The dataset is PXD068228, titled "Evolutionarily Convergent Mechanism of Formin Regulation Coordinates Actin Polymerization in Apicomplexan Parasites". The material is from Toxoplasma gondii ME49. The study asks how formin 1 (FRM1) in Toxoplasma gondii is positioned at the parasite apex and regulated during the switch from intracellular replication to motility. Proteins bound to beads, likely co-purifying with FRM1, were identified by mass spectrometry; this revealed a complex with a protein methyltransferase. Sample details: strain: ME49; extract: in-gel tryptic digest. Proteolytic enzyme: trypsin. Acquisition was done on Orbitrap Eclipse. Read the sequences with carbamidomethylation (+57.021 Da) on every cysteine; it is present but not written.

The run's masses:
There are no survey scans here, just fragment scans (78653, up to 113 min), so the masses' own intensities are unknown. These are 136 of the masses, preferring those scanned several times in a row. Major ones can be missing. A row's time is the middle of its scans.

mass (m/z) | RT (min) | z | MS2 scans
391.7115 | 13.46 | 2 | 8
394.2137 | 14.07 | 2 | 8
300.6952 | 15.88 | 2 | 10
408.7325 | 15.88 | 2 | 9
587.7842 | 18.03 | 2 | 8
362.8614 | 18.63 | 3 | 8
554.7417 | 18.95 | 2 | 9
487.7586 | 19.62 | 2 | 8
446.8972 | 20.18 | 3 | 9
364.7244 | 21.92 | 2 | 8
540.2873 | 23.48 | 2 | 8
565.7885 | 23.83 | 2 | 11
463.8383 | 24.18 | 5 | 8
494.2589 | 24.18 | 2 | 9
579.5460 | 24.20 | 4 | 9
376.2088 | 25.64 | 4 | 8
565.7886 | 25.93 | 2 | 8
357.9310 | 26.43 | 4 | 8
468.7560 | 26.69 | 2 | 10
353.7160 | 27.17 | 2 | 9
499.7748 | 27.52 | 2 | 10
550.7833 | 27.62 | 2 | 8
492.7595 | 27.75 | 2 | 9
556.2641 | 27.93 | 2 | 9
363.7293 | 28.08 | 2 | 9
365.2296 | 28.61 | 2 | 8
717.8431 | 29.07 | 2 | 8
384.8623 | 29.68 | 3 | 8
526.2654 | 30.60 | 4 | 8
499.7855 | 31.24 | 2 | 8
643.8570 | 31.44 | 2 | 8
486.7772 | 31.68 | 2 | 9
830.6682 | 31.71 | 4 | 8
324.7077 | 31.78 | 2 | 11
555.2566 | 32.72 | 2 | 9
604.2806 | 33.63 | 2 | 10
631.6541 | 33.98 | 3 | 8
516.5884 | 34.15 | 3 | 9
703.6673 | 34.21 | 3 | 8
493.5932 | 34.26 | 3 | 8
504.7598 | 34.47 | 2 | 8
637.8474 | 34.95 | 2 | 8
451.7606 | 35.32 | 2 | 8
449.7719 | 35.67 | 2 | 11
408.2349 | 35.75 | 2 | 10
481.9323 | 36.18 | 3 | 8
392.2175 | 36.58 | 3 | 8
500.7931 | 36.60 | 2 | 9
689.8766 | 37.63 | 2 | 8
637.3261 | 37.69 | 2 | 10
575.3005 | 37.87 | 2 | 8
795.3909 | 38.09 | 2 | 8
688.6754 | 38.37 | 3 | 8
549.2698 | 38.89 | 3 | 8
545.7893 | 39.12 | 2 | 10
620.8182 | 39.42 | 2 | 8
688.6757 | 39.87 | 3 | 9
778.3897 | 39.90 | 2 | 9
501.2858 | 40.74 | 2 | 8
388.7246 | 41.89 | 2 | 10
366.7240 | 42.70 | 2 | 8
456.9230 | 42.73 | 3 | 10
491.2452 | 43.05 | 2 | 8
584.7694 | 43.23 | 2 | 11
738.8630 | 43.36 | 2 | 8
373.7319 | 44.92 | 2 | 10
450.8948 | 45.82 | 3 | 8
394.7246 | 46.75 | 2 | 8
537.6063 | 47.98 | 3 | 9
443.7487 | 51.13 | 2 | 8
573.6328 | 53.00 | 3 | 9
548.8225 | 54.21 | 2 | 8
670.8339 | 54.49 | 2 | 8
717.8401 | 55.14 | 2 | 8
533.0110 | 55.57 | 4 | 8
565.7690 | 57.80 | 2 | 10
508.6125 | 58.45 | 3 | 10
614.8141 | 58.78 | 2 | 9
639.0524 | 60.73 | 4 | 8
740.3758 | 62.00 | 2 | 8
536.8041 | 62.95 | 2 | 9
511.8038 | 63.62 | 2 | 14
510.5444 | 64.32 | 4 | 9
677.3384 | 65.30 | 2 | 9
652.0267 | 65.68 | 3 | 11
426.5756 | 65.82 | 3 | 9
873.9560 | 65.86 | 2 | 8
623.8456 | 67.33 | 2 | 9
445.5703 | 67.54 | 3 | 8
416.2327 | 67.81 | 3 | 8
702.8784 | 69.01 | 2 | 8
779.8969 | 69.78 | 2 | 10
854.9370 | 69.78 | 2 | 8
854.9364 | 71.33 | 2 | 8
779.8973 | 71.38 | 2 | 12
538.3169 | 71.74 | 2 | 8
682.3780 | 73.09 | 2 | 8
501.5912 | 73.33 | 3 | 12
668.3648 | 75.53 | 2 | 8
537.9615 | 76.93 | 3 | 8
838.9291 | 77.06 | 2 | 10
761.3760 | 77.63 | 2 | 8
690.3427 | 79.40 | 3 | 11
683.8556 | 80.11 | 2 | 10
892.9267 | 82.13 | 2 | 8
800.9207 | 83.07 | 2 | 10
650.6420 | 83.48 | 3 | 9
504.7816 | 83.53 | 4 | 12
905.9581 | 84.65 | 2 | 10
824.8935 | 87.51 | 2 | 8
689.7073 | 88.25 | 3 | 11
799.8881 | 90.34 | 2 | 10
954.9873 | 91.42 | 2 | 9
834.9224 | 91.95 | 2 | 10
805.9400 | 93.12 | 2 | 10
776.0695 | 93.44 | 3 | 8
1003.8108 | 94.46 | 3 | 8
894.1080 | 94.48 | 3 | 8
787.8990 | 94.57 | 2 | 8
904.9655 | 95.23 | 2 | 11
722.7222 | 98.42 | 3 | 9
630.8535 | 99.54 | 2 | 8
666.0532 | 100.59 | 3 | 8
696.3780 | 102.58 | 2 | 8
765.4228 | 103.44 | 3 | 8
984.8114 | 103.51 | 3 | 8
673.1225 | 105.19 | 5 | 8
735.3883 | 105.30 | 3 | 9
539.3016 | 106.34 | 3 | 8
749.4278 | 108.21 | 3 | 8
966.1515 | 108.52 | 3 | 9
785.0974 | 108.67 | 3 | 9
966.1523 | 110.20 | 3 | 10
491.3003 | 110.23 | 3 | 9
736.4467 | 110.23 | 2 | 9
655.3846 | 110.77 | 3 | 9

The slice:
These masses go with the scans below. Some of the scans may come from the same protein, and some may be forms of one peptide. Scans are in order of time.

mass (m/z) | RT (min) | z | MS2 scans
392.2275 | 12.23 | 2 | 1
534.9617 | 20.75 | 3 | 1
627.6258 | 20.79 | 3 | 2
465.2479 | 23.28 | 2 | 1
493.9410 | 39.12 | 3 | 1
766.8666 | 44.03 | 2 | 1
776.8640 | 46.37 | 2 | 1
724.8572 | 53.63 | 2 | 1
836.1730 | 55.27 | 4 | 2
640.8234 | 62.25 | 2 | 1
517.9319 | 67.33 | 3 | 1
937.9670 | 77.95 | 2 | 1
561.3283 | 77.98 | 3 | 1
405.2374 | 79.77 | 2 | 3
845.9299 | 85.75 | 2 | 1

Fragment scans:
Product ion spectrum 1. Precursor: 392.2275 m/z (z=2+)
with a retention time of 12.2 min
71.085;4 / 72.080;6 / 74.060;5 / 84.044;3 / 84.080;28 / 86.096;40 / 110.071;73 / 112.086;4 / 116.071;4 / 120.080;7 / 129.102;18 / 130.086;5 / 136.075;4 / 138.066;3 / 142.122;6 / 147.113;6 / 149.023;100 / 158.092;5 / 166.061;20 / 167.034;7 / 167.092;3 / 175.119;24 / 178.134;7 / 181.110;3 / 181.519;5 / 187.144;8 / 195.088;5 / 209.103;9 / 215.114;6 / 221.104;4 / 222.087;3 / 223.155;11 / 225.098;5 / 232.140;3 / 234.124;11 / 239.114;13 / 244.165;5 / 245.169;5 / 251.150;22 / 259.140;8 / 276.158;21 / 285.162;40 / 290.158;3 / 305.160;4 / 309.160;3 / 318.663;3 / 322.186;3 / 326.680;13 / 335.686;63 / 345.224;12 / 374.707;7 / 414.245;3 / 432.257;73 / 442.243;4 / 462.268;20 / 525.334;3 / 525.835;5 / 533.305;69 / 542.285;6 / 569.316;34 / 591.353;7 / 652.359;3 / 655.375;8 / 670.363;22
Suggested sequence: ITHSLGR
Reliability: 95%
Source protein: Uncharacterized protein (TGME49_217480, A0A125YJJ2)
Annotated peaks:
71.085;4 (?) / 72.080;6 (?) / 74.060;5 (immonium T) / 84.044;3 (?) / 84.080;28 (?) / 86.096;40 (immonium L/I) / 110.071;73 (immonium H) / 112.086;4 (immonium R-NH3) / 116.071;4 (?) / 120.080;7 (?) / 129.102;18 (?) / 130.086;5 (?) / 136.075;4 (?) / 138.066;3 (?) / 142.122;6 (?) / 147.113;6 (?) / 149.023;100 (?) / 158.092;5 (y(1)-NH3) / 166.061;20 (?) / 167.034;7 (?) / 167.092;3 (?) / 175.119;24 (y(1)) / 178.134;7 (?) / 181.110;3 (?) / 181.519;5 (?) / 187.144;8 (a(2)) / 195.088;5 (?) / 209.103;9 (?) / 215.114;6 (y(2)-NH3) / 221.104;4 (TH-H2O internal) / 222.087;3 (?) / 223.155;11 (?) / 225.098;5 (HS internal) / 232.140;3 (y(2)) / 234.124;11 (?) / 239.114;13 (TH internal) / 244.165;5 (?) / 245.169;5 (?) / 251.150;22 (?) / 259.140;8 (?) / 276.158;21 (y(5)-H2O^2) / 285.162;40 (y(5)^2) / 290.158;3 (?) / 305.160;4 (?) / 309.160;3 (?) / 318.663;3 (?) / 322.186;3 (?) / 326.680;13 (y(6)-H2O^2) / 335.686;63 (y(6)^2) / 345.224;12 (y(3)) / 374.707;7 (?) / 414.245;3 (y(4)-H2O) / 432.257;73 (y(4)) / 442.243;4 (?) / 462.268;20 (?) / 525.334;3 (?) / 525.835;5 (?) / 533.305;69 (?) / 542.285;6 (?) / 569.316;34 (y(5)) / 591.353;7 (?) / 652.359;3 (y(6)-H2O) / 655.375;8 (?) / 670.363;22 (y(6))

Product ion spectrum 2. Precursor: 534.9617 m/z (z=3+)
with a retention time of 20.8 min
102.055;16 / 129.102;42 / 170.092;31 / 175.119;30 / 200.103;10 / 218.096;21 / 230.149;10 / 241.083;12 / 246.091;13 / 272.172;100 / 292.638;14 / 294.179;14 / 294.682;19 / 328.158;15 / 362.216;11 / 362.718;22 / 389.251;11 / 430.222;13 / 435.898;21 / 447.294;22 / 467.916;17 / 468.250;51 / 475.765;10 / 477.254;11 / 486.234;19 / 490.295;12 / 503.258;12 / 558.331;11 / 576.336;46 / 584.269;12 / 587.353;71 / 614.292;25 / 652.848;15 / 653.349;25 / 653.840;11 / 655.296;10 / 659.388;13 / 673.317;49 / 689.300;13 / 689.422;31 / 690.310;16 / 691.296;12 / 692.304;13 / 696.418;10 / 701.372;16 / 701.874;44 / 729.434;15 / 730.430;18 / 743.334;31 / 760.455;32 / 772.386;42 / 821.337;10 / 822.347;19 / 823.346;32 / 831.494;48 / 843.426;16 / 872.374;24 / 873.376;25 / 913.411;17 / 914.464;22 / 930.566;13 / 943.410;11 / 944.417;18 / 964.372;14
Suggested sequence: KEEQSAVAAIEATKK
Reliability: 90%
Source protein: Uncharacterized protein (TGME49_217480, A0A125YJJ2)
Annotated peaks:
102.055;16 (immonium E) / 129.102;42 (y(1)-H2O) / 170.092;31 (?) / 175.119;30 (?) / 200.103;10 (?) / 218.096;21 (?) / 230.149;10 (a(2)) / 241.083;12 (?) / 246.091;13 (?) / 272.172;100 (?) / 292.638;14 (b(5)-H2O^2) / 294.179;14 (?) / 294.682;19 (?) / 328.158;15 (b(6)-H2O^2) / 362.216;11 (?) / 362.718;22 (?) / 389.251;11 (?) / 430.222;13 (?) / 435.898;21 (?) / 447.294;22 (y(4)) / 467.916;17 (?) / 468.250;51 (?) / 475.765;10 (?) / 477.254;11 (?) / 486.234;19 (?) / 490.295;12 (?) / 503.258;12 (?) / 558.331;11 (y(5)-H2O) / 576.336;46 (y(5)) / 584.269;12 (b(5)-H2O) / 587.353;71 (?) / 614.292;25 (?) / 652.848;15 (?) / 653.349;25 (?) / 653.840;11 (?) / 655.296;10 (?) / 659.388;13 (?) / 673.317;49 (b(6)) / 689.300;13 (?) / 689.422;31 (y(6)) / 690.310;16 (?) / 691.296;12 (?) / 692.304;13 (?) / 696.418;10 (?) / 701.372;16 (?) / 701.874;44 (?) / 729.434;15 (?) / 730.430;18 (?) / 743.334;31 (?) / 760.455;32 (y(7)) / 772.386;42 (b(7)) / 821.337;10 (?) / 822.347;19 (?) / 823.346;32 (?) / 831.494;48 (y(8)) / 843.426;16 (b(8)) / 872.374;24 (?) / 873.376;25 (?) / 913.411;17 (?) / 914.464;22 (b(9)) / 930.566;13 (y(9)) / 943.410;11 (?) / 944.417;18 (?) / 964.372;14 (?)
Probable co-eluting peptide: REEAQEEAAPTLTR/3 at m/z 534.27, with y(1) 175.119, y(3) 389.251, b(4) 486.234, y(5) 587.353, b(5) 614.292, b(6) 743.334, b(7) 872.374, b(8) 943.410

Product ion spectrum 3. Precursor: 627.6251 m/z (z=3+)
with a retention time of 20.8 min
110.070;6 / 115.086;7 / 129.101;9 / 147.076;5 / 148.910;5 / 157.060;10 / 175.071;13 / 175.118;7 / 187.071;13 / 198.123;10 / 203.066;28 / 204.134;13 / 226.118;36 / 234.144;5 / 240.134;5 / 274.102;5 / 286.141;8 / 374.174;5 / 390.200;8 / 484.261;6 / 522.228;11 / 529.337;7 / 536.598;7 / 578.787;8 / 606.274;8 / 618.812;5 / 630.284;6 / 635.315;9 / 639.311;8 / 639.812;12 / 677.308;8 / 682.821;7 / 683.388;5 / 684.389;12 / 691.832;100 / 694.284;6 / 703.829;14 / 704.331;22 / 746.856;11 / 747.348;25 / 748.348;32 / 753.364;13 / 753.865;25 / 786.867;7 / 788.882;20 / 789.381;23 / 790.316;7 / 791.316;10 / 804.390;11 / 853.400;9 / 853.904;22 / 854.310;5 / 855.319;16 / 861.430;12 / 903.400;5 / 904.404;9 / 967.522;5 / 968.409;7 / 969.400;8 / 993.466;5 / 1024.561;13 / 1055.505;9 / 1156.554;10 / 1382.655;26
Suggested sequence: SDAPQPETGHIAASEGEGK
Reliability: 99%
Source protein: Uncharacterized protein (TGME49_217480, A0A125YJJ2)
Annotated peaks:
110.070;6 (immonium H) / 115.086;7 (?) / 129.101;9 (y(1)-H2O) / 147.076;5 (?) / 148.910;5 (?) / 157.060;10 (?) / 175.071;13 (a(2)) / 175.118;7 (?) / 187.071;13 (DA internal) / 198.123;10 (PQ-CO internal) / 203.066;28 (b(2)) / 204.134;13 (y(2)) / 226.118;36 (PQ internal) / 234.144;5 (?) / 240.134;5 (?) / 274.102;5 (b(3)) / 286.141;8 (?) / 374.174;5 (?) / 390.200;8 (y(4)) / 484.261;6 (?) / 522.228;11 (PETGH internal) / 529.337;7 (?) / 536.598;7 (?) / 578.787;8 (y(12)^2) / 606.274;8 (y(6)) / 618.812;5 (?) / 630.284;6 (?) / 635.315;9 (PETGHI internal) / 639.311;8 (?) / 639.812;12 (?) / 677.308;8 (y(7)) / 682.821;7 (y(14)-H2O^2) / 683.388;5 (?) / 684.389;12 (?) / 691.832;100 (y(14)^2) / 694.284;6 (?) / 703.829;14 (?) / 704.331;22 (?) / 746.856;11 (y(15)-H2O^2) / 747.348;25 (y(15)-NH3^2) / 748.348;32 (y(8)) / 753.364;13 (?) / 753.865;25 (?) / 786.867;7 (?) / 788.882;20 (?) / 789.381;23 (?) / 790.316;7 (?) / 791.316;10 (?) / 804.390;11 (y(16)^2) / 853.400;9 (?) / 853.904;22 (?) / 854.310;5 (?) / 855.319;16 (?) / 861.430;12 (y(9)) / 903.400;5 (?) / 904.404;9 (?) / 967.522;5 (?) / 968.409;7 (?) / 969.400;8 (?) / 993.466;5 (?) / 1024.561;13 (?) / 1055.505;9 (y(11)) / 1156.554;10 (y(12)) / 1382.655;26 (y(14))

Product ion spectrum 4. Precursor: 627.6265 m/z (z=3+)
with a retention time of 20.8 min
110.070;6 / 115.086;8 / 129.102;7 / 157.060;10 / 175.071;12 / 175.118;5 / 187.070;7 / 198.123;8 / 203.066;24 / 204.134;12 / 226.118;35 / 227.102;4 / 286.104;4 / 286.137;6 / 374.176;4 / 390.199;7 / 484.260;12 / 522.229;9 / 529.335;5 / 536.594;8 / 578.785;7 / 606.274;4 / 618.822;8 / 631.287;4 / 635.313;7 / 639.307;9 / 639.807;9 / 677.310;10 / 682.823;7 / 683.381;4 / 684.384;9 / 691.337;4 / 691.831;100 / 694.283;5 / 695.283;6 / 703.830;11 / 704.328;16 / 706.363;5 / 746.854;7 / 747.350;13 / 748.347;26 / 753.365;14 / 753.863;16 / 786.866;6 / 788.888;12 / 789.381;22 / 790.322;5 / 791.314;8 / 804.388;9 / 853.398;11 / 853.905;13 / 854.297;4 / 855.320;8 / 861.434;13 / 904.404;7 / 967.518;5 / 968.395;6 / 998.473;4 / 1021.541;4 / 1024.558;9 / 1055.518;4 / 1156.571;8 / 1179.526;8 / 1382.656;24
The same precursor as scan 3 and at about the same time. Recurring here: that scan's y(8), y(9), y(11), y(12), y(12)^2, y(14), y(14)^2 and y(16)^2.
Suggested sequence: SDAPQPETGHIAASEGEGK
Reliability: 99%
Source protein: Uncharacterized protein (TGME49_217480, A0A125YJJ2)
Annotated peaks:
110.070;6 (immonium H) / 115.086;8 (?) / 129.102;7 (y(1)-H2O) / 157.060;10 (?) / 175.071;12 (a(2)) / 175.118;5 (?) / 187.070;7 (DA internal) / 198.123;8 (PQ-CO internal) / 203.066;24 (b(2)) / 204.134;12 (y(2)) / 226.118;35 (PQ internal) / 227.102;4 (PE internal) / 286.104;4 (?) / 286.137;6 (?) / 374.176;4 (?) / 390.199;7 (y(4)) / 484.260;12 (?) / 522.229;9 (PETGH internal) / 529.335;5 (?) / 536.594;8 (y(16)^3) / 578.785;7 (y(12)^2) / 606.274;4 (y(6)) / 618.822;8 (?) / 631.287;4 (?) / 635.313;7 (PETGHI internal) / 639.307;9 (?) / 639.807;9 (?) / 677.310;10 (y(7)) / 682.823;7 (y(14)-H2O^2) / 683.381;4 (?) / 684.384;9 (?) / 691.337;4 (?) / 691.831;100 (y(14)^2) / 694.283;5 (?) / 695.283;6 (?) / 703.830;11 (?) / 704.328;16 (?) / 706.363;5 (?) / 746.854;7 (y(15)-H2O^2) / 747.350;13 (y(15)-NH3^2) / 748.347;26 (y(8)) / 753.365;14 (?) / 753.863;16 (?) / 786.866;6 (?) / 788.888;12 (?) / 789.381;22 (?) / 790.322;5 (?) / 791.314;8 (?) / 804.388;9 (y(16)^2) / 853.398;11 (?) / 853.905;13 (?) / 854.297;4 (?) / 855.320;8 (?) / 861.434;13 (y(9)) / 904.404;7 (?) / 967.518;5 (?) / 968.395;6 (?) / 998.473;4 (?) / 1021.541;4 (?) / 1024.558;9 (?) / 1055.518;4 (y(11)) / 1156.571;8 (y(12)) / 1179.526;8 (?) / 1382.656;24 (y(14))

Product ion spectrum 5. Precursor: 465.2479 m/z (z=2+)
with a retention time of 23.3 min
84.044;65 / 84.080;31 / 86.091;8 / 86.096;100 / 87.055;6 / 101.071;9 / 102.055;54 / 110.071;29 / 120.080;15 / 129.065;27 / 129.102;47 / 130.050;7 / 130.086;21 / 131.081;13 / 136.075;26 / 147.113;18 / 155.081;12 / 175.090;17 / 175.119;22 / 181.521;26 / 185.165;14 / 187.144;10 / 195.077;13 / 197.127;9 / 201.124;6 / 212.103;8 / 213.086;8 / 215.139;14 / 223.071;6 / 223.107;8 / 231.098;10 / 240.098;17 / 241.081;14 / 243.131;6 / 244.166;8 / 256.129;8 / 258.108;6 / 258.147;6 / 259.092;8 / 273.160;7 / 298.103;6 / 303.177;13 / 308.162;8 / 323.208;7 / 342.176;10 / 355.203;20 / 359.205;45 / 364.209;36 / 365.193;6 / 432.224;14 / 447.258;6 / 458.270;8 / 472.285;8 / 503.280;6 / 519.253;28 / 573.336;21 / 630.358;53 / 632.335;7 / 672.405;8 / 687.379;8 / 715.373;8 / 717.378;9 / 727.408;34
Suggested sequence: MAPGTIPSR
Reliability: 99%
Source protein: Uncharacterized protein (TGME49_217480, A0A125YJJ2)
Annotated peaks:
84.044;65 (?) / 84.080;31 (?) / 86.091;8 (?) / 86.096;100 (immonium L/I) / 87.055;6 (?) / 101.071;9 (?) / 102.055;54 (?) / 110.071;29 (?) / 120.080;15 (?) / 129.065;27 (?) / 129.102;47 (?) / 130.050;7 (?) / 130.086;21 (?) / 131.081;13 (?) / 136.075;26 (?) / 147.113;18 (?) / 155.081;12 (?) / 175.090;17 (a(2)) / 175.119;22 (y(1)) / 181.521;26 (?) / 185.165;14 (?) / 187.144;10 (?) / 195.077;13 (?) / 197.127;9 (?) / 201.124;6 (?) / 212.103;8 (?) / 213.086;8 (?) / 215.139;14 (?) / 223.071;6 (?) / 223.107;8 (?) / 231.098;10 (?) / 240.098;17 (?) / 241.081;14 (?) / 243.131;6 (?) / 244.166;8 (?) / 256.129;8 (PGT internal) / 258.108;6 (?) / 258.147;6 (?) / 259.092;8 (?) / 273.160;7 (?) / 298.103;6 (?) / 303.177;13 (?) / 308.162;8 (?) / 323.208;7 (?) / 342.176;10 (y(3)-NH3) / 355.203;20 (y(7)-H2O^2) / 359.205;45 (y(3)) / 364.209;36 (y(7)^2) / 365.193;6 (?) / 432.224;14 (?) / 447.258;6 (?) / 458.270;8 (?) / 472.285;8 (y(4)) / 503.280;6 (?) / 519.253;28 (?) / 573.336;21 (y(5)) / 630.358;53 (y(6)) / 632.335;7 (?) / 672.405;8 (?) / 687.379;8 (?) / 715.373;8 (?) / 717.378;9 (?) / 727.408;34 (y(7))

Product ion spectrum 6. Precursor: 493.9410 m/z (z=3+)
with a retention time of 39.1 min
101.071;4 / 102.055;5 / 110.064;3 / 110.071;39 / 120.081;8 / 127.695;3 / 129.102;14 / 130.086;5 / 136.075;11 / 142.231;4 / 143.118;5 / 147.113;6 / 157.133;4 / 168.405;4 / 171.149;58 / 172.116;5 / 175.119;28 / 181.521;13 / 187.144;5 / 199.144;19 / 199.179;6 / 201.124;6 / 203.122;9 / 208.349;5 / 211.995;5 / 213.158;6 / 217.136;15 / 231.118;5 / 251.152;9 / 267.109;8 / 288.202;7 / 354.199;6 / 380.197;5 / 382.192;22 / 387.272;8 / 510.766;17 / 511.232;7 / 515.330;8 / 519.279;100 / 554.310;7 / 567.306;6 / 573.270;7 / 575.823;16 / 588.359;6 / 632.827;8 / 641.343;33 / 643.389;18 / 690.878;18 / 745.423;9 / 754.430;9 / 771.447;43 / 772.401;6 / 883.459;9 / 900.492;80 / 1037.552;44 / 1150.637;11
Suggested sequence: VVMLHEQQQVLR
Reliability: 99%
Source protein: Uncharacterized protein (TGME49_217480, A0A125YJJ2)
Annotated peaks:
101.071;4 (immonium Q) / 102.055;5 (immonium E) / 110.064;3 (?) / 110.071;39 (immonium H) / 120.081;8 (?) / 127.695;3 (?) / 129.102;14 (?) / 130.086;5 (?) / 136.075;11 (?) / 142.231;4 (?) / 143.118;5 (?) / 147.113;6 (?) / 157.133;4 (?) / 168.405;4 (?) / 171.149;58 (a(2)) / 172.116;5 (?) / 175.119;28 (y(1)) / 181.521;13 (?) / 187.144;5 (?) / 199.144;19 (b(2)) / 199.179;6 (?) / 201.124;6 (?) / 203.122;9 (VM-CO internal) / 208.349;5 (?) / 211.995;5 (?) / 213.158;6 (VL internal) / 217.136;15 (?) / 231.118;5 (VM internal) / 251.152;9 (LH internal) / 267.109;8 (HE internal) / 288.202;7 (y(2)) / 354.199;6 (?) / 380.197;5 (?) / 382.192;22 (MLH internal) / 387.272;8 (y(3)) / 510.766;17 (y(8)-NH3^2) / 511.232;7 (MLHE internal) / 515.330;8 (y(4)) / 519.279;100 (y(8)^2) / 554.310;7 (?) / 567.306;6 (y(9)-NH3^2) / 573.270;7 (?) / 575.823;16 (y(9)^2) / 588.359;6 (?) / 632.827;8 (y(10)-NH3^2) / 641.343;33 (y(10)^2) / 643.389;18 (y(5)) / 690.878;18 (y(11)^2) / 745.423;9 (?) / 754.430;9 (y(6)-NH3) / 771.447;43 (y(6)) / 772.401;6 (?) / 883.459;9 (y(7)-NH3) / 900.492;80 (y(7)) / 1037.552;44 (y(8)) / 1150.637;11 (y(9))

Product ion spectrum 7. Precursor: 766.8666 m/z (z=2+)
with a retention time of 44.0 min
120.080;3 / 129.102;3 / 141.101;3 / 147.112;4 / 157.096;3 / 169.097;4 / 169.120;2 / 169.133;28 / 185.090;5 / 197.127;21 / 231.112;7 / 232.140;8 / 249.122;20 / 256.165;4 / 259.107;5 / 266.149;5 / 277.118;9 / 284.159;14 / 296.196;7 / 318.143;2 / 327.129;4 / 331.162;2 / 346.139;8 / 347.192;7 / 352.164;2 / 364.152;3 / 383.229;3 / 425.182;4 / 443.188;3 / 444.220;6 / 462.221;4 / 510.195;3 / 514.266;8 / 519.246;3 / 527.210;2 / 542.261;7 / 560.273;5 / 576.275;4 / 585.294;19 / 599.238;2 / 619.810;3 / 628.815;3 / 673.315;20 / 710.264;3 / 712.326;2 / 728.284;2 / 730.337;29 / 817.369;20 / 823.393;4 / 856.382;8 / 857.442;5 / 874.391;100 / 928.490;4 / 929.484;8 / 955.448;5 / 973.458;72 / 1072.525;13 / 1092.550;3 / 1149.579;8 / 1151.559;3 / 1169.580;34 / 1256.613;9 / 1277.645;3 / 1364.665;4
Suggested sequence: EFSPVVGSGPGGDAEK
Reliability: 99%
Source protein: Uncharacterized protein (TGME49_217480, A0A125YJJ2)
Annotated peaks:
120.080;3 (immonium F) / 129.102;3 (y(1)-H2O) / 141.101;3 (?) / 147.112;4 (y(1)) / 157.096;3 (VG internal) / 169.097;4 (?) / 169.120;2 (?) / 169.133;28 (PV-CO internal) / 185.090;5 (SP internal) / 197.127;21 (PV internal) / 231.112;7 (?) / 232.140;8 (?) / 249.122;20 (a(2)) / 256.165;4 (VVG internal) / 259.107;5 (b(2)-H2O) / 266.149;5 (SPV-H2O internal) / 277.118;9 (b(2)) / 284.159;14 (SPV internal) / 296.196;7 (PVV internal) / 318.143;2 (?) / 327.129;4 (PGGD internal) / 331.162;2 (?) / 346.139;8 (b(3)-H2O) / 347.192;7 (y(3)) / 352.164;2 (?) / 364.152;3 (b(3)) / 383.229;3 (SPVV internal) / 425.182;4 (?) / 443.188;3 (b(4)-H2O) / 444.220;6 (?) / 462.221;4 (y(4)) / 510.195;3 (?) / 514.266;8 (?) / 519.246;3 (y(5)) / 527.210;2 (PGGDAE internal) / 542.261;7 (b(5)-H2O) / 560.273;5 (b(5)) / 576.275;4 (?) / 585.294;19 (y(13)^2) / 599.238;2 (?) / 619.810;3 (y(14)-H2O^2) / 628.815;3 (y(14)^2) / 673.315;20 (y(7)) / 710.264;3 (?) / 712.326;2 (y(8)-H2O) / 728.284;2 (?) / 730.337;29 (y(8)) / 817.369;20 (y(9)) / 823.393;4 (?) / 856.382;8 (y(10)-H2O) / 857.442;5 (?) / 874.391;100 (y(10)) / 928.490;4 (?) / 929.484;8 (?) / 955.448;5 (y(11)-H2O) / 973.458;72 (y(11)) / 1072.525;13 (y(12)) / 1092.550;3 (?) / 1149.579;8 (?) / 1151.559;3 (y(13)-H2O) / 1169.580;34 (y(13)) / 1256.613;9 (y(14)) / 1277.645;3 (?) / 1364.665;4 (?)

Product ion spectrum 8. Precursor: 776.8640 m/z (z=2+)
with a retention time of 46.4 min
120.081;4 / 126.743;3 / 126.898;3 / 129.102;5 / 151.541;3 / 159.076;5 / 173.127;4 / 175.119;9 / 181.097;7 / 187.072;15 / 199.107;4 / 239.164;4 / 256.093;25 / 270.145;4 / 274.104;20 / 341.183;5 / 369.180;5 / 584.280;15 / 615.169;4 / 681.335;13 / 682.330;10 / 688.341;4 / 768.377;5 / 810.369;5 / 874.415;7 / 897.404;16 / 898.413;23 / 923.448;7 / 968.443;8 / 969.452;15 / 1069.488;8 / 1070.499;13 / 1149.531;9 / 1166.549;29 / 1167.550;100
Suggested sequence: GESLPTASEGAGSFSR
Reliability: 99%
Source protein: Uncharacterized protein (TGME49_217480, A0A125YJJ2)
Annotated peaks:
120.081;4 (immonium F) / 126.743;3 (?) / 126.898;3 (?) / 129.102;5 (?) / 151.541;3 (?) / 159.076;5 (a(2)) / 173.127;4 (?) / 175.119;9 (y(1)) / 181.097;7 (PT-H2O internal) / 187.072;15 (b(2)) / 199.107;4 (PT internal) / 239.164;4 (?) / 256.093;25 (b(3)-H2O) / 270.145;4 (PTA internal) / 274.104;20 (b(3)) / 341.183;5 (?) / 369.180;5 (b(4)-H2O) / 584.280;15 (?) / 615.169;4 (?) / 681.335;13 (y(7)) / 682.330;10 (?) / 688.341;4 (?) / 768.377;5 (?) / 810.369;5 (y(8)) / 874.415;7 (?) / 897.404;16 (y(9)) / 898.413;23 (?) / 923.448;7 (?) / 968.443;8 (y(10)) / 969.452;15 (?) / 1069.488;8 (y(11)) / 1070.499;13 (?) / 1149.531;9 (y(12)-NH3) / 1166.549;29 (y(12)) / 1167.550;100 (?)

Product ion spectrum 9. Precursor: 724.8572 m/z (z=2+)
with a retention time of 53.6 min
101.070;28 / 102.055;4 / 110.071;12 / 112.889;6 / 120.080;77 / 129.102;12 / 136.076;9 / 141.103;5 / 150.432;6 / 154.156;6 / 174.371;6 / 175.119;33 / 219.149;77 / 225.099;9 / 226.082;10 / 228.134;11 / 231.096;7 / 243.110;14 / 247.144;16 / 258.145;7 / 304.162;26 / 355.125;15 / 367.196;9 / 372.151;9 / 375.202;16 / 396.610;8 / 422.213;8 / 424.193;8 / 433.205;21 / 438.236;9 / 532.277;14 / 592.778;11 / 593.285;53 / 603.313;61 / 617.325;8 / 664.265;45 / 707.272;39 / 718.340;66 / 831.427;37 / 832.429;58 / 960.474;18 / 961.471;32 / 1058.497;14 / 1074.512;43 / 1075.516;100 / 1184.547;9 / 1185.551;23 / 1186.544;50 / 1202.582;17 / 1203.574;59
Suggested sequence: FVQNEIDAVEER
Reliability: 99%
Source protein: Uncharacterized protein (TGME49_217480, A0A125YJJ2)
Annotated peaks:
101.070;28 (immonium Q) / 102.055;4 (immonium E) / 110.071;12 (?) / 112.889;6 (?) / 120.080;77 (immonium F) / 129.102;12 (?) / 136.076;9 (?) / 141.103;5 (?) / 150.432;6 (?) / 154.156;6 (?) / 174.371;6 (?) / 175.119;33 (y(1)) / 219.149;77 (a(2)) / 225.099;9 (?) / 226.082;10 (?) / 228.134;11 (VQ internal) / 231.096;7 (?) / 243.110;14 (QN internal) / 247.144;16 (b(2)) / 258.145;7 (?) / 304.162;26 (y(2)) / 355.125;15 (?) / 367.196;9 (?) / 372.151;9 (QNE internal) / 375.202;16 (b(3)) / 396.610;8 (?) / 422.213;8 (?) / 424.193;8 (?) / 433.205;21 (y(3)) / 438.236;9 (?) / 532.277;14 (y(4)) / 592.778;11 (y(10)-H2O^2) / 593.285;53 (y(10)-NH3^2) / 603.313;61 (y(5)) / 617.325;8 (?) / 664.265;45 (?) / 707.272;39 (?) / 718.340;66 (y(6)) / 831.427;37 (y(7)) / 832.429;58 (?) / 960.474;18 (y(8)) / 961.471;32 (?) / 1058.497;14 (?) / 1074.512;43 (y(9)) / 1075.516;100 (?) / 1184.547;9 (y(10)-H2O) / 1185.551;23 (y(10)-NH3) / 1186.544;50 (?) / 1202.582;17 (y(10)) / 1203.574;59 (?)

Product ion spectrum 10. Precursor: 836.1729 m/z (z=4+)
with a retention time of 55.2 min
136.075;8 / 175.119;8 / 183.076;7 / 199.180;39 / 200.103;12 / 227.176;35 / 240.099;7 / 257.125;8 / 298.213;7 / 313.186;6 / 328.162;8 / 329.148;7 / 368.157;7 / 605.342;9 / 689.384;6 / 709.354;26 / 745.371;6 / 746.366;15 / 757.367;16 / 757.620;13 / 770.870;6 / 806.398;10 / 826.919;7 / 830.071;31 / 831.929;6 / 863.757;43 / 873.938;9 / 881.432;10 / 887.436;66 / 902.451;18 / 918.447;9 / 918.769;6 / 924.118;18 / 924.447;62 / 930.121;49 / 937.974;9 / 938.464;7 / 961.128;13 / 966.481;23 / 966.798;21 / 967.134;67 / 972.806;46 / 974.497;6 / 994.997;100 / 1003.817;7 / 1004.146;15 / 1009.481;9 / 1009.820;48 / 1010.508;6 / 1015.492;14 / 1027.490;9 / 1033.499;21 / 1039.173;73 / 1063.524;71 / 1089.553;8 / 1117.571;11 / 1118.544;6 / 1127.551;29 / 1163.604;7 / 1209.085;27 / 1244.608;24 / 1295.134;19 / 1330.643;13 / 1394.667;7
Suggested sequence: LLAQQQATAYQHGGAGSAVSERPSQAELPGYR
Reliability: 99%
Source protein: Uncharacterized protein (TGME49_217480, A0A125YJJ2)
Annotated peaks:
136.075;8 (immonium Y) / 175.119;8 (y(1)) / 183.076;7 (?) / 199.180;39 (a(2)) / 200.103;12 (AQ internal) / 227.176;35 (b(2)) / 240.099;7 (?) / 257.125;8 (QQ internal) / 298.213;7 (b(3)) / 313.186;6 (LAQ internal) / 328.162;8 (AQQ internal) / 329.148;7 (QAE internal) / 368.157;7 (?) / 605.342;9 (y(5)) / 689.384;6 (?) / 709.354;26 (y(21)^3) / 745.371;6 (y(13)^2) / 746.366;15 (?) / 757.367;16 (?) / 757.620;13 (?) / 770.870;6 (?) / 806.398;10 (y(23)^3) / 826.919;7 (?) / 830.071;31 (y(24)^3) / 831.929;6 (parent-NH3^4) / 863.757;43 (y(25)^3) / 873.938;9 (y(16)^2) / 881.432;10 (?) / 887.436;66 (y(26)^3) / 902.451;18 (y(17)^2) / 918.447;9 (b(19)-NH3^2) / 918.769;6 (?) / 924.118;18 (?) / 924.447;62 (?) / 930.121;49 (y(27)^3) / 937.974;9 (y(18)^2) / 938.464;7 (?) / 961.128;13 (?) / 966.481;23 (y(19)^2) / 966.798;21 (?) / 967.134;67 (?) / 972.806;46 (y(28)^3) / 974.497;6 (?) / 994.997;100 (y(20)^2) / 1003.817;7 (?) / 1004.146;15 (?) / 1009.481;9 (?) / 1009.820;48 (?) / 1010.508;6 (?) / 1015.492;14 (y(29)^3) / 1027.490;9 (?) / 1033.499;21 (?) / 1039.173;73 (y(30)^3) / 1063.524;71 (y(21)^2) / 1089.553;8 (?) / 1117.571;11 (y(10)) / 1118.544;6 (y(22)-H2O^2) / 1127.551;29 (y(22)^2) / 1163.604;7 (?) / 1209.085;27 (y(23)^2) / 1244.608;24 (y(24)^2) / 1295.134;19 (y(25)^2) / 1330.643;13 (y(26)^2) / 1394.667;7 (y(27)^2)

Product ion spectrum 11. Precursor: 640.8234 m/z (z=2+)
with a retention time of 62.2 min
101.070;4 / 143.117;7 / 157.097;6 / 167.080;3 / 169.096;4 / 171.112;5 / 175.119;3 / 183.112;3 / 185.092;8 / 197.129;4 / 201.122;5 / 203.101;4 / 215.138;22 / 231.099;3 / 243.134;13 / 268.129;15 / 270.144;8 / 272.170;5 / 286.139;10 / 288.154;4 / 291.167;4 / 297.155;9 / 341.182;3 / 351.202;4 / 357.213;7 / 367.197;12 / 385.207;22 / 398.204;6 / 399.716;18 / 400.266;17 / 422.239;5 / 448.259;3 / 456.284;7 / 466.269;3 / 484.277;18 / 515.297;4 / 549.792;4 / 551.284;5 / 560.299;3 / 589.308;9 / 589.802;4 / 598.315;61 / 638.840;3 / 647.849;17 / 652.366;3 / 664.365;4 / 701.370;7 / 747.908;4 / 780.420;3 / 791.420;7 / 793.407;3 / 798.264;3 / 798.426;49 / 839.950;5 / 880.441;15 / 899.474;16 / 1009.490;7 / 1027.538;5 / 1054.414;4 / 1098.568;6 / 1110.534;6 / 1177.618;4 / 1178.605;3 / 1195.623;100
Suggested sequence: GLTESELEAGFK
Reliability: 90%
Source protein: Uncharacterized protein (TGME49_217480, A0A125YJJ2)
Annotated peaks:
101.070;4 (?) / 143.117;7 (a(2)) / 157.097;6 (?) / 167.080;3 (?) / 169.096;4 (?) / 171.112;5 (b(2)) / 175.119;3 (?) / 183.112;3 (?) / 185.092;8 (?) / 197.129;4 (?) / 201.122;5 (?) / 203.101;4 (?) / 215.138;22 (?) / 231.099;3 (?) / 243.134;13 (?) / 268.129;15 (?) / 270.144;8 (?) / 272.170;5 (?) / 286.139;10 (?) / 288.154;4 (?) / 291.167;4 (?) / 297.155;9 (?) / 341.182;3 (?) / 351.202;4 (y(3)) / 357.213;7 (?) / 367.197;12 (?) / 385.207;22 (?) / 398.204;6 (?) / 399.716;18 (?) / 400.266;17 (?) / 422.239;5 (y(4)) / 448.259;3 (?) / 456.284;7 (?) / 466.269;3 (?) / 484.277;18 (?) / 515.297;4 (?) / 549.792;4 (?) / 551.284;5 (y(5)) / 560.299;3 (?) / 589.308;9 (?) / 589.802;4 (?) / 598.315;61 (?) / 638.840;3 (?) / 647.849;17 (?) / 652.366;3 (?) / 664.365;4 (y(6)) / 701.370;7 (?) / 747.908;4 (?) / 780.420;3 (?) / 791.420;7 (?) / 793.407;3 (y(7)) / 798.264;3 (?) / 798.426;49 (?) / 839.950;5 (?) / 880.441;15 (y(8)) / 899.474;16 (?) / 1009.490;7 (y(9)) / 1027.538;5 (?) / 1054.414;4 (?) / 1098.568;6 (?) / 1110.534;6 (y(10)) / 1177.618;4 (?) / 1178.605;3 (?) / 1195.623;100 (?)

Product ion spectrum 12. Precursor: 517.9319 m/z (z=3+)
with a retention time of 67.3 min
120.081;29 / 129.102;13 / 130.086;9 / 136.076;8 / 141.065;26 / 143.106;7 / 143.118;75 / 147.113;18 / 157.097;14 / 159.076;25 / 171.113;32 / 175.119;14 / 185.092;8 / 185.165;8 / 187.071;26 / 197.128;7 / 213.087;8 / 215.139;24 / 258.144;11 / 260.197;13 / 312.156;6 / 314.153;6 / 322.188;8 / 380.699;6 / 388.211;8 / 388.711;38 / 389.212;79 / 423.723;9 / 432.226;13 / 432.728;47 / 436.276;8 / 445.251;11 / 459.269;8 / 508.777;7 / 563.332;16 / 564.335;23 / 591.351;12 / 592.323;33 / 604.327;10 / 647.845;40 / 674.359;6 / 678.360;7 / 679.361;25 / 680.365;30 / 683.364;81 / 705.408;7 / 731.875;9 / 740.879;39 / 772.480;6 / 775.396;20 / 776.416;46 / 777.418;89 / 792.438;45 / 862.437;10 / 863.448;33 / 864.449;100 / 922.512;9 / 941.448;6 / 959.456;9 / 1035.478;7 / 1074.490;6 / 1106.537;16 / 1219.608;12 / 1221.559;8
Suggested sequence: ADASERPSFPSFLK
Reliability: 99%
Source protein: Uncharacterized protein (TGME49_217480, A0A125YJJ2)
Annotated peaks:
120.081;29 (immonium F) / 129.102;13 (y(1)-H2O) / 130.086;9 (y(1)-NH3) / 136.076;8 (?) / 141.065;26 (?) / 143.106;7 (?) / 143.118;75 (?) / 147.113;18 (y(1)) / 157.097;14 (?) / 159.076;25 (a(2)) / 171.113;32 (?) / 175.119;14 (?) / 185.092;8 (?) / 185.165;8 (?) / 187.071;26 (b(2)) / 197.128;7 (?) / 213.087;8 (?) / 215.139;24 (?) / 258.144;11 (?) / 260.197;13 (y(2)) / 312.156;6 (?) / 314.153;6 (?) / 322.188;8 (?) / 380.699;6 (?) / 388.211;8 (?) / 388.711;38 (?) / 389.212;79 (?) / 423.723;9 (?) / 432.226;13 (?) / 432.728;47 (?) / 436.276;8 (?) / 445.251;11 (?) / 459.269;8 (?) / 508.777;7 (?) / 563.332;16 (?) / 564.335;23 (?) / 591.351;12 (y(5)) / 592.323;33 (?) / 604.327;10 (y(10)^2) / 647.845;40 (y(11)^2) / 674.359;6 (y(12)-H2O^2) / 678.360;7 (?) / 679.361;25 (?) / 680.365;30 (?) / 683.364;81 (y(12)^2) / 705.408;7 (?) / 731.875;9 (y(13)-H2O^2) / 740.879;39 (y(13)^2) / 772.480;6 (?) / 775.396;20 (?) / 776.416;46 (?) / 777.418;89 (?) / 792.438;45 (?) / 862.437;10 (?) / 863.448;33 (?) / 864.449;100 (?) / 922.512;9 (y(8)) / 941.448;6 (?) / 959.456;9 (?) / 1035.478;7 (?) / 1074.490;6 (?) / 1106.537;16 (?) / 1219.608;12 (?) / 1221.559;8 (?)
Probable co-eluting peptide: EISLFNGVR/2 at m/z 517.79, with y(1) 175.119, y(4) 445.251, y(5) 592.323, y(6) 705.408, y(7) 792.438

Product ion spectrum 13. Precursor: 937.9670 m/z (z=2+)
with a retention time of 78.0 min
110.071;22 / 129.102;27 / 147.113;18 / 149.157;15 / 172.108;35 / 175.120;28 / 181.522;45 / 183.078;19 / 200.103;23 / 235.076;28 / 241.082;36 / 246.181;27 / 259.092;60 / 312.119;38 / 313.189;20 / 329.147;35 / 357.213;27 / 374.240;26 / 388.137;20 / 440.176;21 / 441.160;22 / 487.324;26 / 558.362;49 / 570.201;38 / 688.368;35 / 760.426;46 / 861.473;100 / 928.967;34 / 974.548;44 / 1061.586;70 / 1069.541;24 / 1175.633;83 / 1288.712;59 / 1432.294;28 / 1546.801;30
Suggested sequence: QAEEELNSLTSDALQVK
Reliability: 99%
Source protein: Uncharacterized protein (TGME49_217480, A0A125YJJ2)
Annotated peaks:
110.071;22 (?) / 129.102;27 (y(1)-H2O) / 147.113;18 (y(1)) / 149.157;15 (?) / 172.108;35 (a(2)) / 175.120;28 (?) / 181.522;45 (?) / 183.078;19 (b(2)-NH3) / 200.103;23 (b(2)) / 235.076;28 (?) / 241.082;36 (EE-H2O internal) / 246.181;27 (y(2)) / 259.092;60 (EE internal) / 312.119;38 (b(3)-NH3) / 313.189;20 (ALQ internal) / 329.147;35 (b(3)) / 357.213;27 (y(3)-NH3) / 374.240;26 (y(3)) / 388.137;20 (EEE internal) / 440.176;21 (b(4)-H2O) / 441.160;22 (b(4)-NH3) / 487.324;26 (y(4)) / 558.362;49 (y(5)) / 570.201;38 (b(5)-NH3) / 688.368;35 (?) / 760.426;46 (y(7)) / 861.473;100 (y(8)) / 928.967;34 (parent-H2O^2) / 974.548;44 (y(9)) / 1061.586;70 (y(10)) / 1069.541;24 (?) / 1175.633;83 (y(11)) / 1288.712;59 (y(12)) / 1432.294;28 (?) / 1546.801;30 (y(14))

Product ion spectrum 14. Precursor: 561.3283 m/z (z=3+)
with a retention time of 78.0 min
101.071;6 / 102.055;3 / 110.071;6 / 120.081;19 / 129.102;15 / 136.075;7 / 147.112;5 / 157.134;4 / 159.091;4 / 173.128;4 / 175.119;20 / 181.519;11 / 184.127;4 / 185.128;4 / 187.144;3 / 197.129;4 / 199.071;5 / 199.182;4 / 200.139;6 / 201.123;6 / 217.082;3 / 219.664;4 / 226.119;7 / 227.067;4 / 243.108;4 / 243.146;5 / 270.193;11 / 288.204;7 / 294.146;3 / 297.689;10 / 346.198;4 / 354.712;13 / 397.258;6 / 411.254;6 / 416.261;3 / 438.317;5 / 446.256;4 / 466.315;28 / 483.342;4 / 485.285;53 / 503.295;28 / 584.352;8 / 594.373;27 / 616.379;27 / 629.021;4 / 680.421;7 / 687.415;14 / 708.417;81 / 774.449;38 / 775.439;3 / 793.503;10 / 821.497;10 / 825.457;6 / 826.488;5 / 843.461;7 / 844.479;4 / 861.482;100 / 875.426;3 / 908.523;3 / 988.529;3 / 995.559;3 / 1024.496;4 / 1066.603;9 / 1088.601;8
Suggested sequence: RLPVQNISSALSQLR
Reliability: 99%
Source protein: Uncharacterized protein (TGME49_217480, A0A125YJJ2)
Annotated peaks:
101.071;6 (immonium Q) / 102.055;3 (?) / 110.071;6 (?) / 120.081;19 (?) / 129.102;15 (?) / 136.075;7 (?) / 147.112;5 (?) / 157.134;4 (AL-CO internal) / 159.091;4 (?) / 173.128;4 (IS-CO internal) / 175.119;20 (y(1)) / 181.519;11 (?) / 184.127;4 (b(3)^2) / 185.128;4 (AL internal) / 187.144;3 (?) / 197.129;4 (PV internal) / 199.071;5 (?) / 199.182;4 (?) / 200.139;6 (?) / 201.123;6 (IS internal) / 217.082;3 (?) / 219.664;4 (?) / 226.119;7 (?) / 227.067;4 (?) / 243.108;4 (QN internal) / 243.146;5 (y(4)-H2O^2) / 270.193;11 (b(2)) / 288.204;7 (y(2)) / 294.146;3 (?) / 297.689;10 (b(5)^2) / 346.198;4 (b(6)-NH3^2) / 354.712;13 (b(6)^2) / 397.258;6 (?) / 411.254;6 (b(7)^2) / 416.261;3 (y(3)) / 438.317;5 (a(4)) / 446.256;4 (b(8)-NH3^2) / 466.315;28 (b(4)) / 483.342;4 (?) / 485.285;53 (y(4)-H2O) / 503.295;28 (y(4)) / 584.352;8 (?) / 594.373;27 (b(5)) / 616.379;27 (y(5)) / 629.021;4 (?) / 680.421;7 (a(6)) / 687.415;14 (y(6)) / 708.417;81 (b(6)) / 774.449;38 (y(7)) / 775.439;3 (?) / 793.503;10 (a(7)) / 821.497;10 (b(7)) / 825.457;6 (?) / 826.488;5 (?) / 843.461;7 (?) / 844.479;4 (?) / 861.482;100 (y(8)) / 875.426;3 (?) / 908.523;3 (?) / 988.529;3 (?) / 995.559;3 (b(9)) / 1024.496;4 (?) / 1066.603;9 (b(10)) / 1088.601;8 (y(10))

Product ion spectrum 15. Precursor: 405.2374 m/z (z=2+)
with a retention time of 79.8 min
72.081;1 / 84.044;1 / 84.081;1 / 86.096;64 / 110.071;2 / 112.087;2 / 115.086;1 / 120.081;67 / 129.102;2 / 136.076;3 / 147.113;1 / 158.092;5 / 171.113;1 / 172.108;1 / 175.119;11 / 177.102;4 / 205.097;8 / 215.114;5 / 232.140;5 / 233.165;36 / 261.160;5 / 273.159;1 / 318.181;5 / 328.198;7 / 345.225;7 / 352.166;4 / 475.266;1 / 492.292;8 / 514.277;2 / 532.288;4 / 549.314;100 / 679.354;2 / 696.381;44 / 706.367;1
Suggested sequence: LFGFLGR
Reliability: 99%
Source protein: Uncharacterized protein (TGME49_217480, A0A125YJJ2)
Annotated peaks:
72.081;1 (?) / 84.044;1 (?) / 84.081;1 (?) / 86.096;64 (immonium L/I) / 110.071;2 (?) / 112.087;2 (immonium R-NH3) / 115.086;1 (?) / 120.081;67 (immonium F) / 129.102;2 (?) / 136.076;3 (?) / 147.113;1 (?) / 158.092;5 (y(1)-NH3) / 171.113;1 (LG internal) / 172.108;1 (?) / 175.119;11 (y(1)) / 177.102;4 (FG-CO internal) / 205.097;8 (FG internal) / 215.114;5 (y(2)-NH3) / 232.140;5 (y(2)) / 233.165;36 (a(2)) / 261.160;5 (b(2)) / 273.159;1 (?) / 318.181;5 (b(3)) / 328.198;7 (y(3)-NH3) / 345.225;7 (y(3)) / 352.166;4 (FGF internal) / 475.266;1 (y(4)-NH3) / 492.292;8 (y(4)) / 514.277;2 (?) / 532.288;4 (y(5)-NH3) / 549.314;100 (y(5)) / 679.354;2 (y(6)-NH3) / 696.381;44 (y(6)) / 706.367;1 (?)

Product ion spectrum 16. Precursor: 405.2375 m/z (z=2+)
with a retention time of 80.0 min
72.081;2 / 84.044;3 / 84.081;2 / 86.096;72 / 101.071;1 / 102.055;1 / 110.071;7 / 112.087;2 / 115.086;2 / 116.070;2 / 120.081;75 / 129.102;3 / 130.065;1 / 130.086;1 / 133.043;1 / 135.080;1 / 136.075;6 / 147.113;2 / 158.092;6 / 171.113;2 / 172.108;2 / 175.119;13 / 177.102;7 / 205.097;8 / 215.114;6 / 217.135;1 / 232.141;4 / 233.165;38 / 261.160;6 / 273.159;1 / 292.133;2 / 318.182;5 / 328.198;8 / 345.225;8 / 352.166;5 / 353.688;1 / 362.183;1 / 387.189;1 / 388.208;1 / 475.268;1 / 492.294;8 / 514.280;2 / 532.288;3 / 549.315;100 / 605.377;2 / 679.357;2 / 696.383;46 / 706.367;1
The same precursor as scan 15 and at about the same time. Shared peaks include that scan's b(2), b(3), y(1), y(2), y(3), y(4), y(5) and y(6).
Suggested sequence: LFGFLGR
Reliability: 99%
Source protein: Uncharacterized protein (TGME49_217480, A0A125YJJ2)
Annotated peaks:
72.081;2 (?) / 84.044;3 (?) / 84.081;2 (?) / 86.096;72 (immonium L/I) / 101.071;1 (?) / 102.055;1 (?) / 110.071;7 (?) / 112.087;2 (immonium R-NH3) / 115.086;2 (?) / 116.070;2 (?) / 120.081;75 (immonium F) / 129.102;3 (?) / 130.065;1 (?) / 130.086;1 (?) / 133.043;1 (?) / 135.080;1 (?) / 136.075;6 (?) / 147.113;2 (?) / 158.092;6 (y(1)-NH3) / 171.113;2 (LG internal) / 172.108;2 (?) / 175.119;13 (y(1)) / 177.102;7 (FG-CO internal) / 205.097;8 (FG internal) / 215.114;6 (y(2)-NH3) / 217.135;1 (?) / 232.141;4 (y(2)) / 233.165;38 (a(2)) / 261.160;6 (b(2)) / 273.159;1 (?) / 292.133;2 (?) / 318.182;5 (b(3)) / 328.198;8 (y(3)-NH3) / 345.225;8 (y(3)) / 352.166;5 (FGF internal) / 353.688;1 (?) / 362.183;1 (?) / 387.189;1 (?) / 388.208;1 (?) / 475.268;1 (y(4)-NH3) / 492.294;8 (y(4)) / 514.280;2 (?) / 532.288;3 (y(5)-NH3) / 549.315;100 (y(5)) / 605.377;2 (?) / 679.357;2 (y(6)-NH3) / 696.383;46 (y(6)) / 706.367;1 (?)

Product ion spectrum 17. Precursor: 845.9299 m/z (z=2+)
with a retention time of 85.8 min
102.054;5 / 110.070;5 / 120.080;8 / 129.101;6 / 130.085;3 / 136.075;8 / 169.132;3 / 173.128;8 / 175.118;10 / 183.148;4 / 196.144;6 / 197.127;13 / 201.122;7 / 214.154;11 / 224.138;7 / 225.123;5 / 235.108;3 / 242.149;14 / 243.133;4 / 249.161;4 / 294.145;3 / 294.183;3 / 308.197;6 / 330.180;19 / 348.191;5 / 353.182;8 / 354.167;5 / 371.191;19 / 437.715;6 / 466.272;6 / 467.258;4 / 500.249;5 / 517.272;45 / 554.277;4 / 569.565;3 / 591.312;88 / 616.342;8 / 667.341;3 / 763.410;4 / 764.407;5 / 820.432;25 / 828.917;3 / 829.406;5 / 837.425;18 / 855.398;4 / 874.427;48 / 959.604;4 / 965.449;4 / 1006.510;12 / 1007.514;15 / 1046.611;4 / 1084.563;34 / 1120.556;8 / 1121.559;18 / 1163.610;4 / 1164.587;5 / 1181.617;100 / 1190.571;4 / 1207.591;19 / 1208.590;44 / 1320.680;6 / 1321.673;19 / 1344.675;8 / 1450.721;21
Suggested sequence: QLEISNWGFVPASSR
Reliability: 99%
Source protein: Uncharacterized protein (TGME49_217480, A0A125YJJ2)
Annotated peaks:
102.054;5 (immonium E) / 110.070;5 (?) / 120.080;8 (immonium F) / 129.101;6 (?) / 130.085;3 (?) / 136.075;8 (?) / 169.132;3 (?) / 173.128;8 (?) / 175.118;10 (y(1)) / 183.148;4 (?) / 196.144;6 (?) / 197.127;13 (?) / 201.122;7 (?) / 214.154;11 (a(2)) / 224.138;7 (b(2)-H2O) / 225.123;5 (b(2)-NH3) / 235.108;3 (?) / 242.149;14 (b(2)) / 243.133;4 (?) / 249.161;4 (?) / 294.145;3 (?) / 294.183;3 (?) / 308.197;6 (?) / 330.180;19 (?) / 348.191;5 (?) / 353.182;8 (b(3)-H2O) / 354.167;5 (b(3)-NH3) / 371.191;19 (b(3)) / 437.715;6 (?) / 466.272;6 (b(4)-H2O) / 467.258;4 (?) / 500.249;5 (y(5)-NH3) / 517.272;45 (y(5)) / 554.277;4 (b(5)-NH3) / 569.565;3 (?) / 591.312;88 (?) / 616.342;8 (y(6)) / 667.341;3 (b(6)-H2O) / 763.410;4 (y(7)) / 764.407;5 (?) / 820.432;25 (y(8)) / 828.917;3 (?) / 829.406;5 (?) / 837.425;18 (parent-NH3^2) / 855.398;4 (?) / 874.427;48 (?) / 959.604;4 (?) / 965.449;4 (?) / 1006.510;12 (y(9)) / 1007.514;15 (y(9) 13C) / 1046.611;4 (?) / 1084.563;34 (?) / 1120.556;8 (y(10)) / 1121.559;18 (?) / 1163.610;4 (?) / 1164.587;5 (?) / 1181.617;100 (?) / 1190.571;4 (y(11)-NH3) / 1207.591;19 (y(11)) / 1208.590;44 (?) / 1320.680;6 (y(12)) / 1321.673;19 (?) / 1344.675;8 (?) / 1450.721;21 (?)

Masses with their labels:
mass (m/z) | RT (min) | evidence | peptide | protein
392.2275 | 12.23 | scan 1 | ITHSLGR | Uncharacterized protein (A0A125YJJ2)
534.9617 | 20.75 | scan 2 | KEEQSAVAAIEATKK | Uncharacterized protein (A0A125YJJ2)
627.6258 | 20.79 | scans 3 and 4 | SDAPQPETGHIAASEGEGK | Uncharacterized protein (A0A125YJJ2)
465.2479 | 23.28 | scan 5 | MAPGTIPSR | Uncharacterized protein (A0A125YJJ2)
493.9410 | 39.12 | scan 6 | VVMLHEQQQVLR | Uncharacterized protein (A0A125YJJ2)
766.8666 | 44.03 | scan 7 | EFSPVVGSGPGGDAEK | Uncharacterized protein (A0A125YJJ2)
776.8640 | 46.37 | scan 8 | GESLPTASEGAGSFSR | Uncharacterized protein (A0A125YJJ2)
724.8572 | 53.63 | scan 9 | FVQNEIDAVEER | Uncharacterized protein (A0A125YJJ2)
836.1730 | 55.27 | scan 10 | LLAQQQATAYQHGGAGSAVSERPSQAELPGYR | Uncharacterized protein (A0A125YJJ2)
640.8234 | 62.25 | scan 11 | GLTESELEAGFK | Uncharacterized protein (A0A125YJJ2)
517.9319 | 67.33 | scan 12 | ADASERPSFPSFLK | Uncharacterized protein (A0A125YJJ2)
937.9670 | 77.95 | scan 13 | QAEEELNSLTSDALQVK | Uncharacterized protein (A0A125YJJ2)
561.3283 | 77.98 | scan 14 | RLPVQNISSALSQLR | Uncharacterized protein (A0A125YJJ2)
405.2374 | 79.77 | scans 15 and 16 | LFGFLGR | Uncharacterized protein (A0A125YJJ2)
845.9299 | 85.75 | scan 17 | QLEISNWGFVPASSR | Uncharacterized protein (A0A125YJJ2)

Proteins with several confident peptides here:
- Scans 1, 2, 3, 4, 5, 6, 7, 8, 9, 10, 11, 12, 13, 14, 15, 16 and 17: 15 peptides of Uncharacterized protein (TGME49_217480, A0A125YJJ2). These scans cover residues 96-102, 206-241, 322-333, 730-759, 773-779, 937-948, 1038-1052, 1105-1119, 1172-1180, 1219-1250, 1363-1377, 1414-1425 and 1497-1512 of its 1589 residues.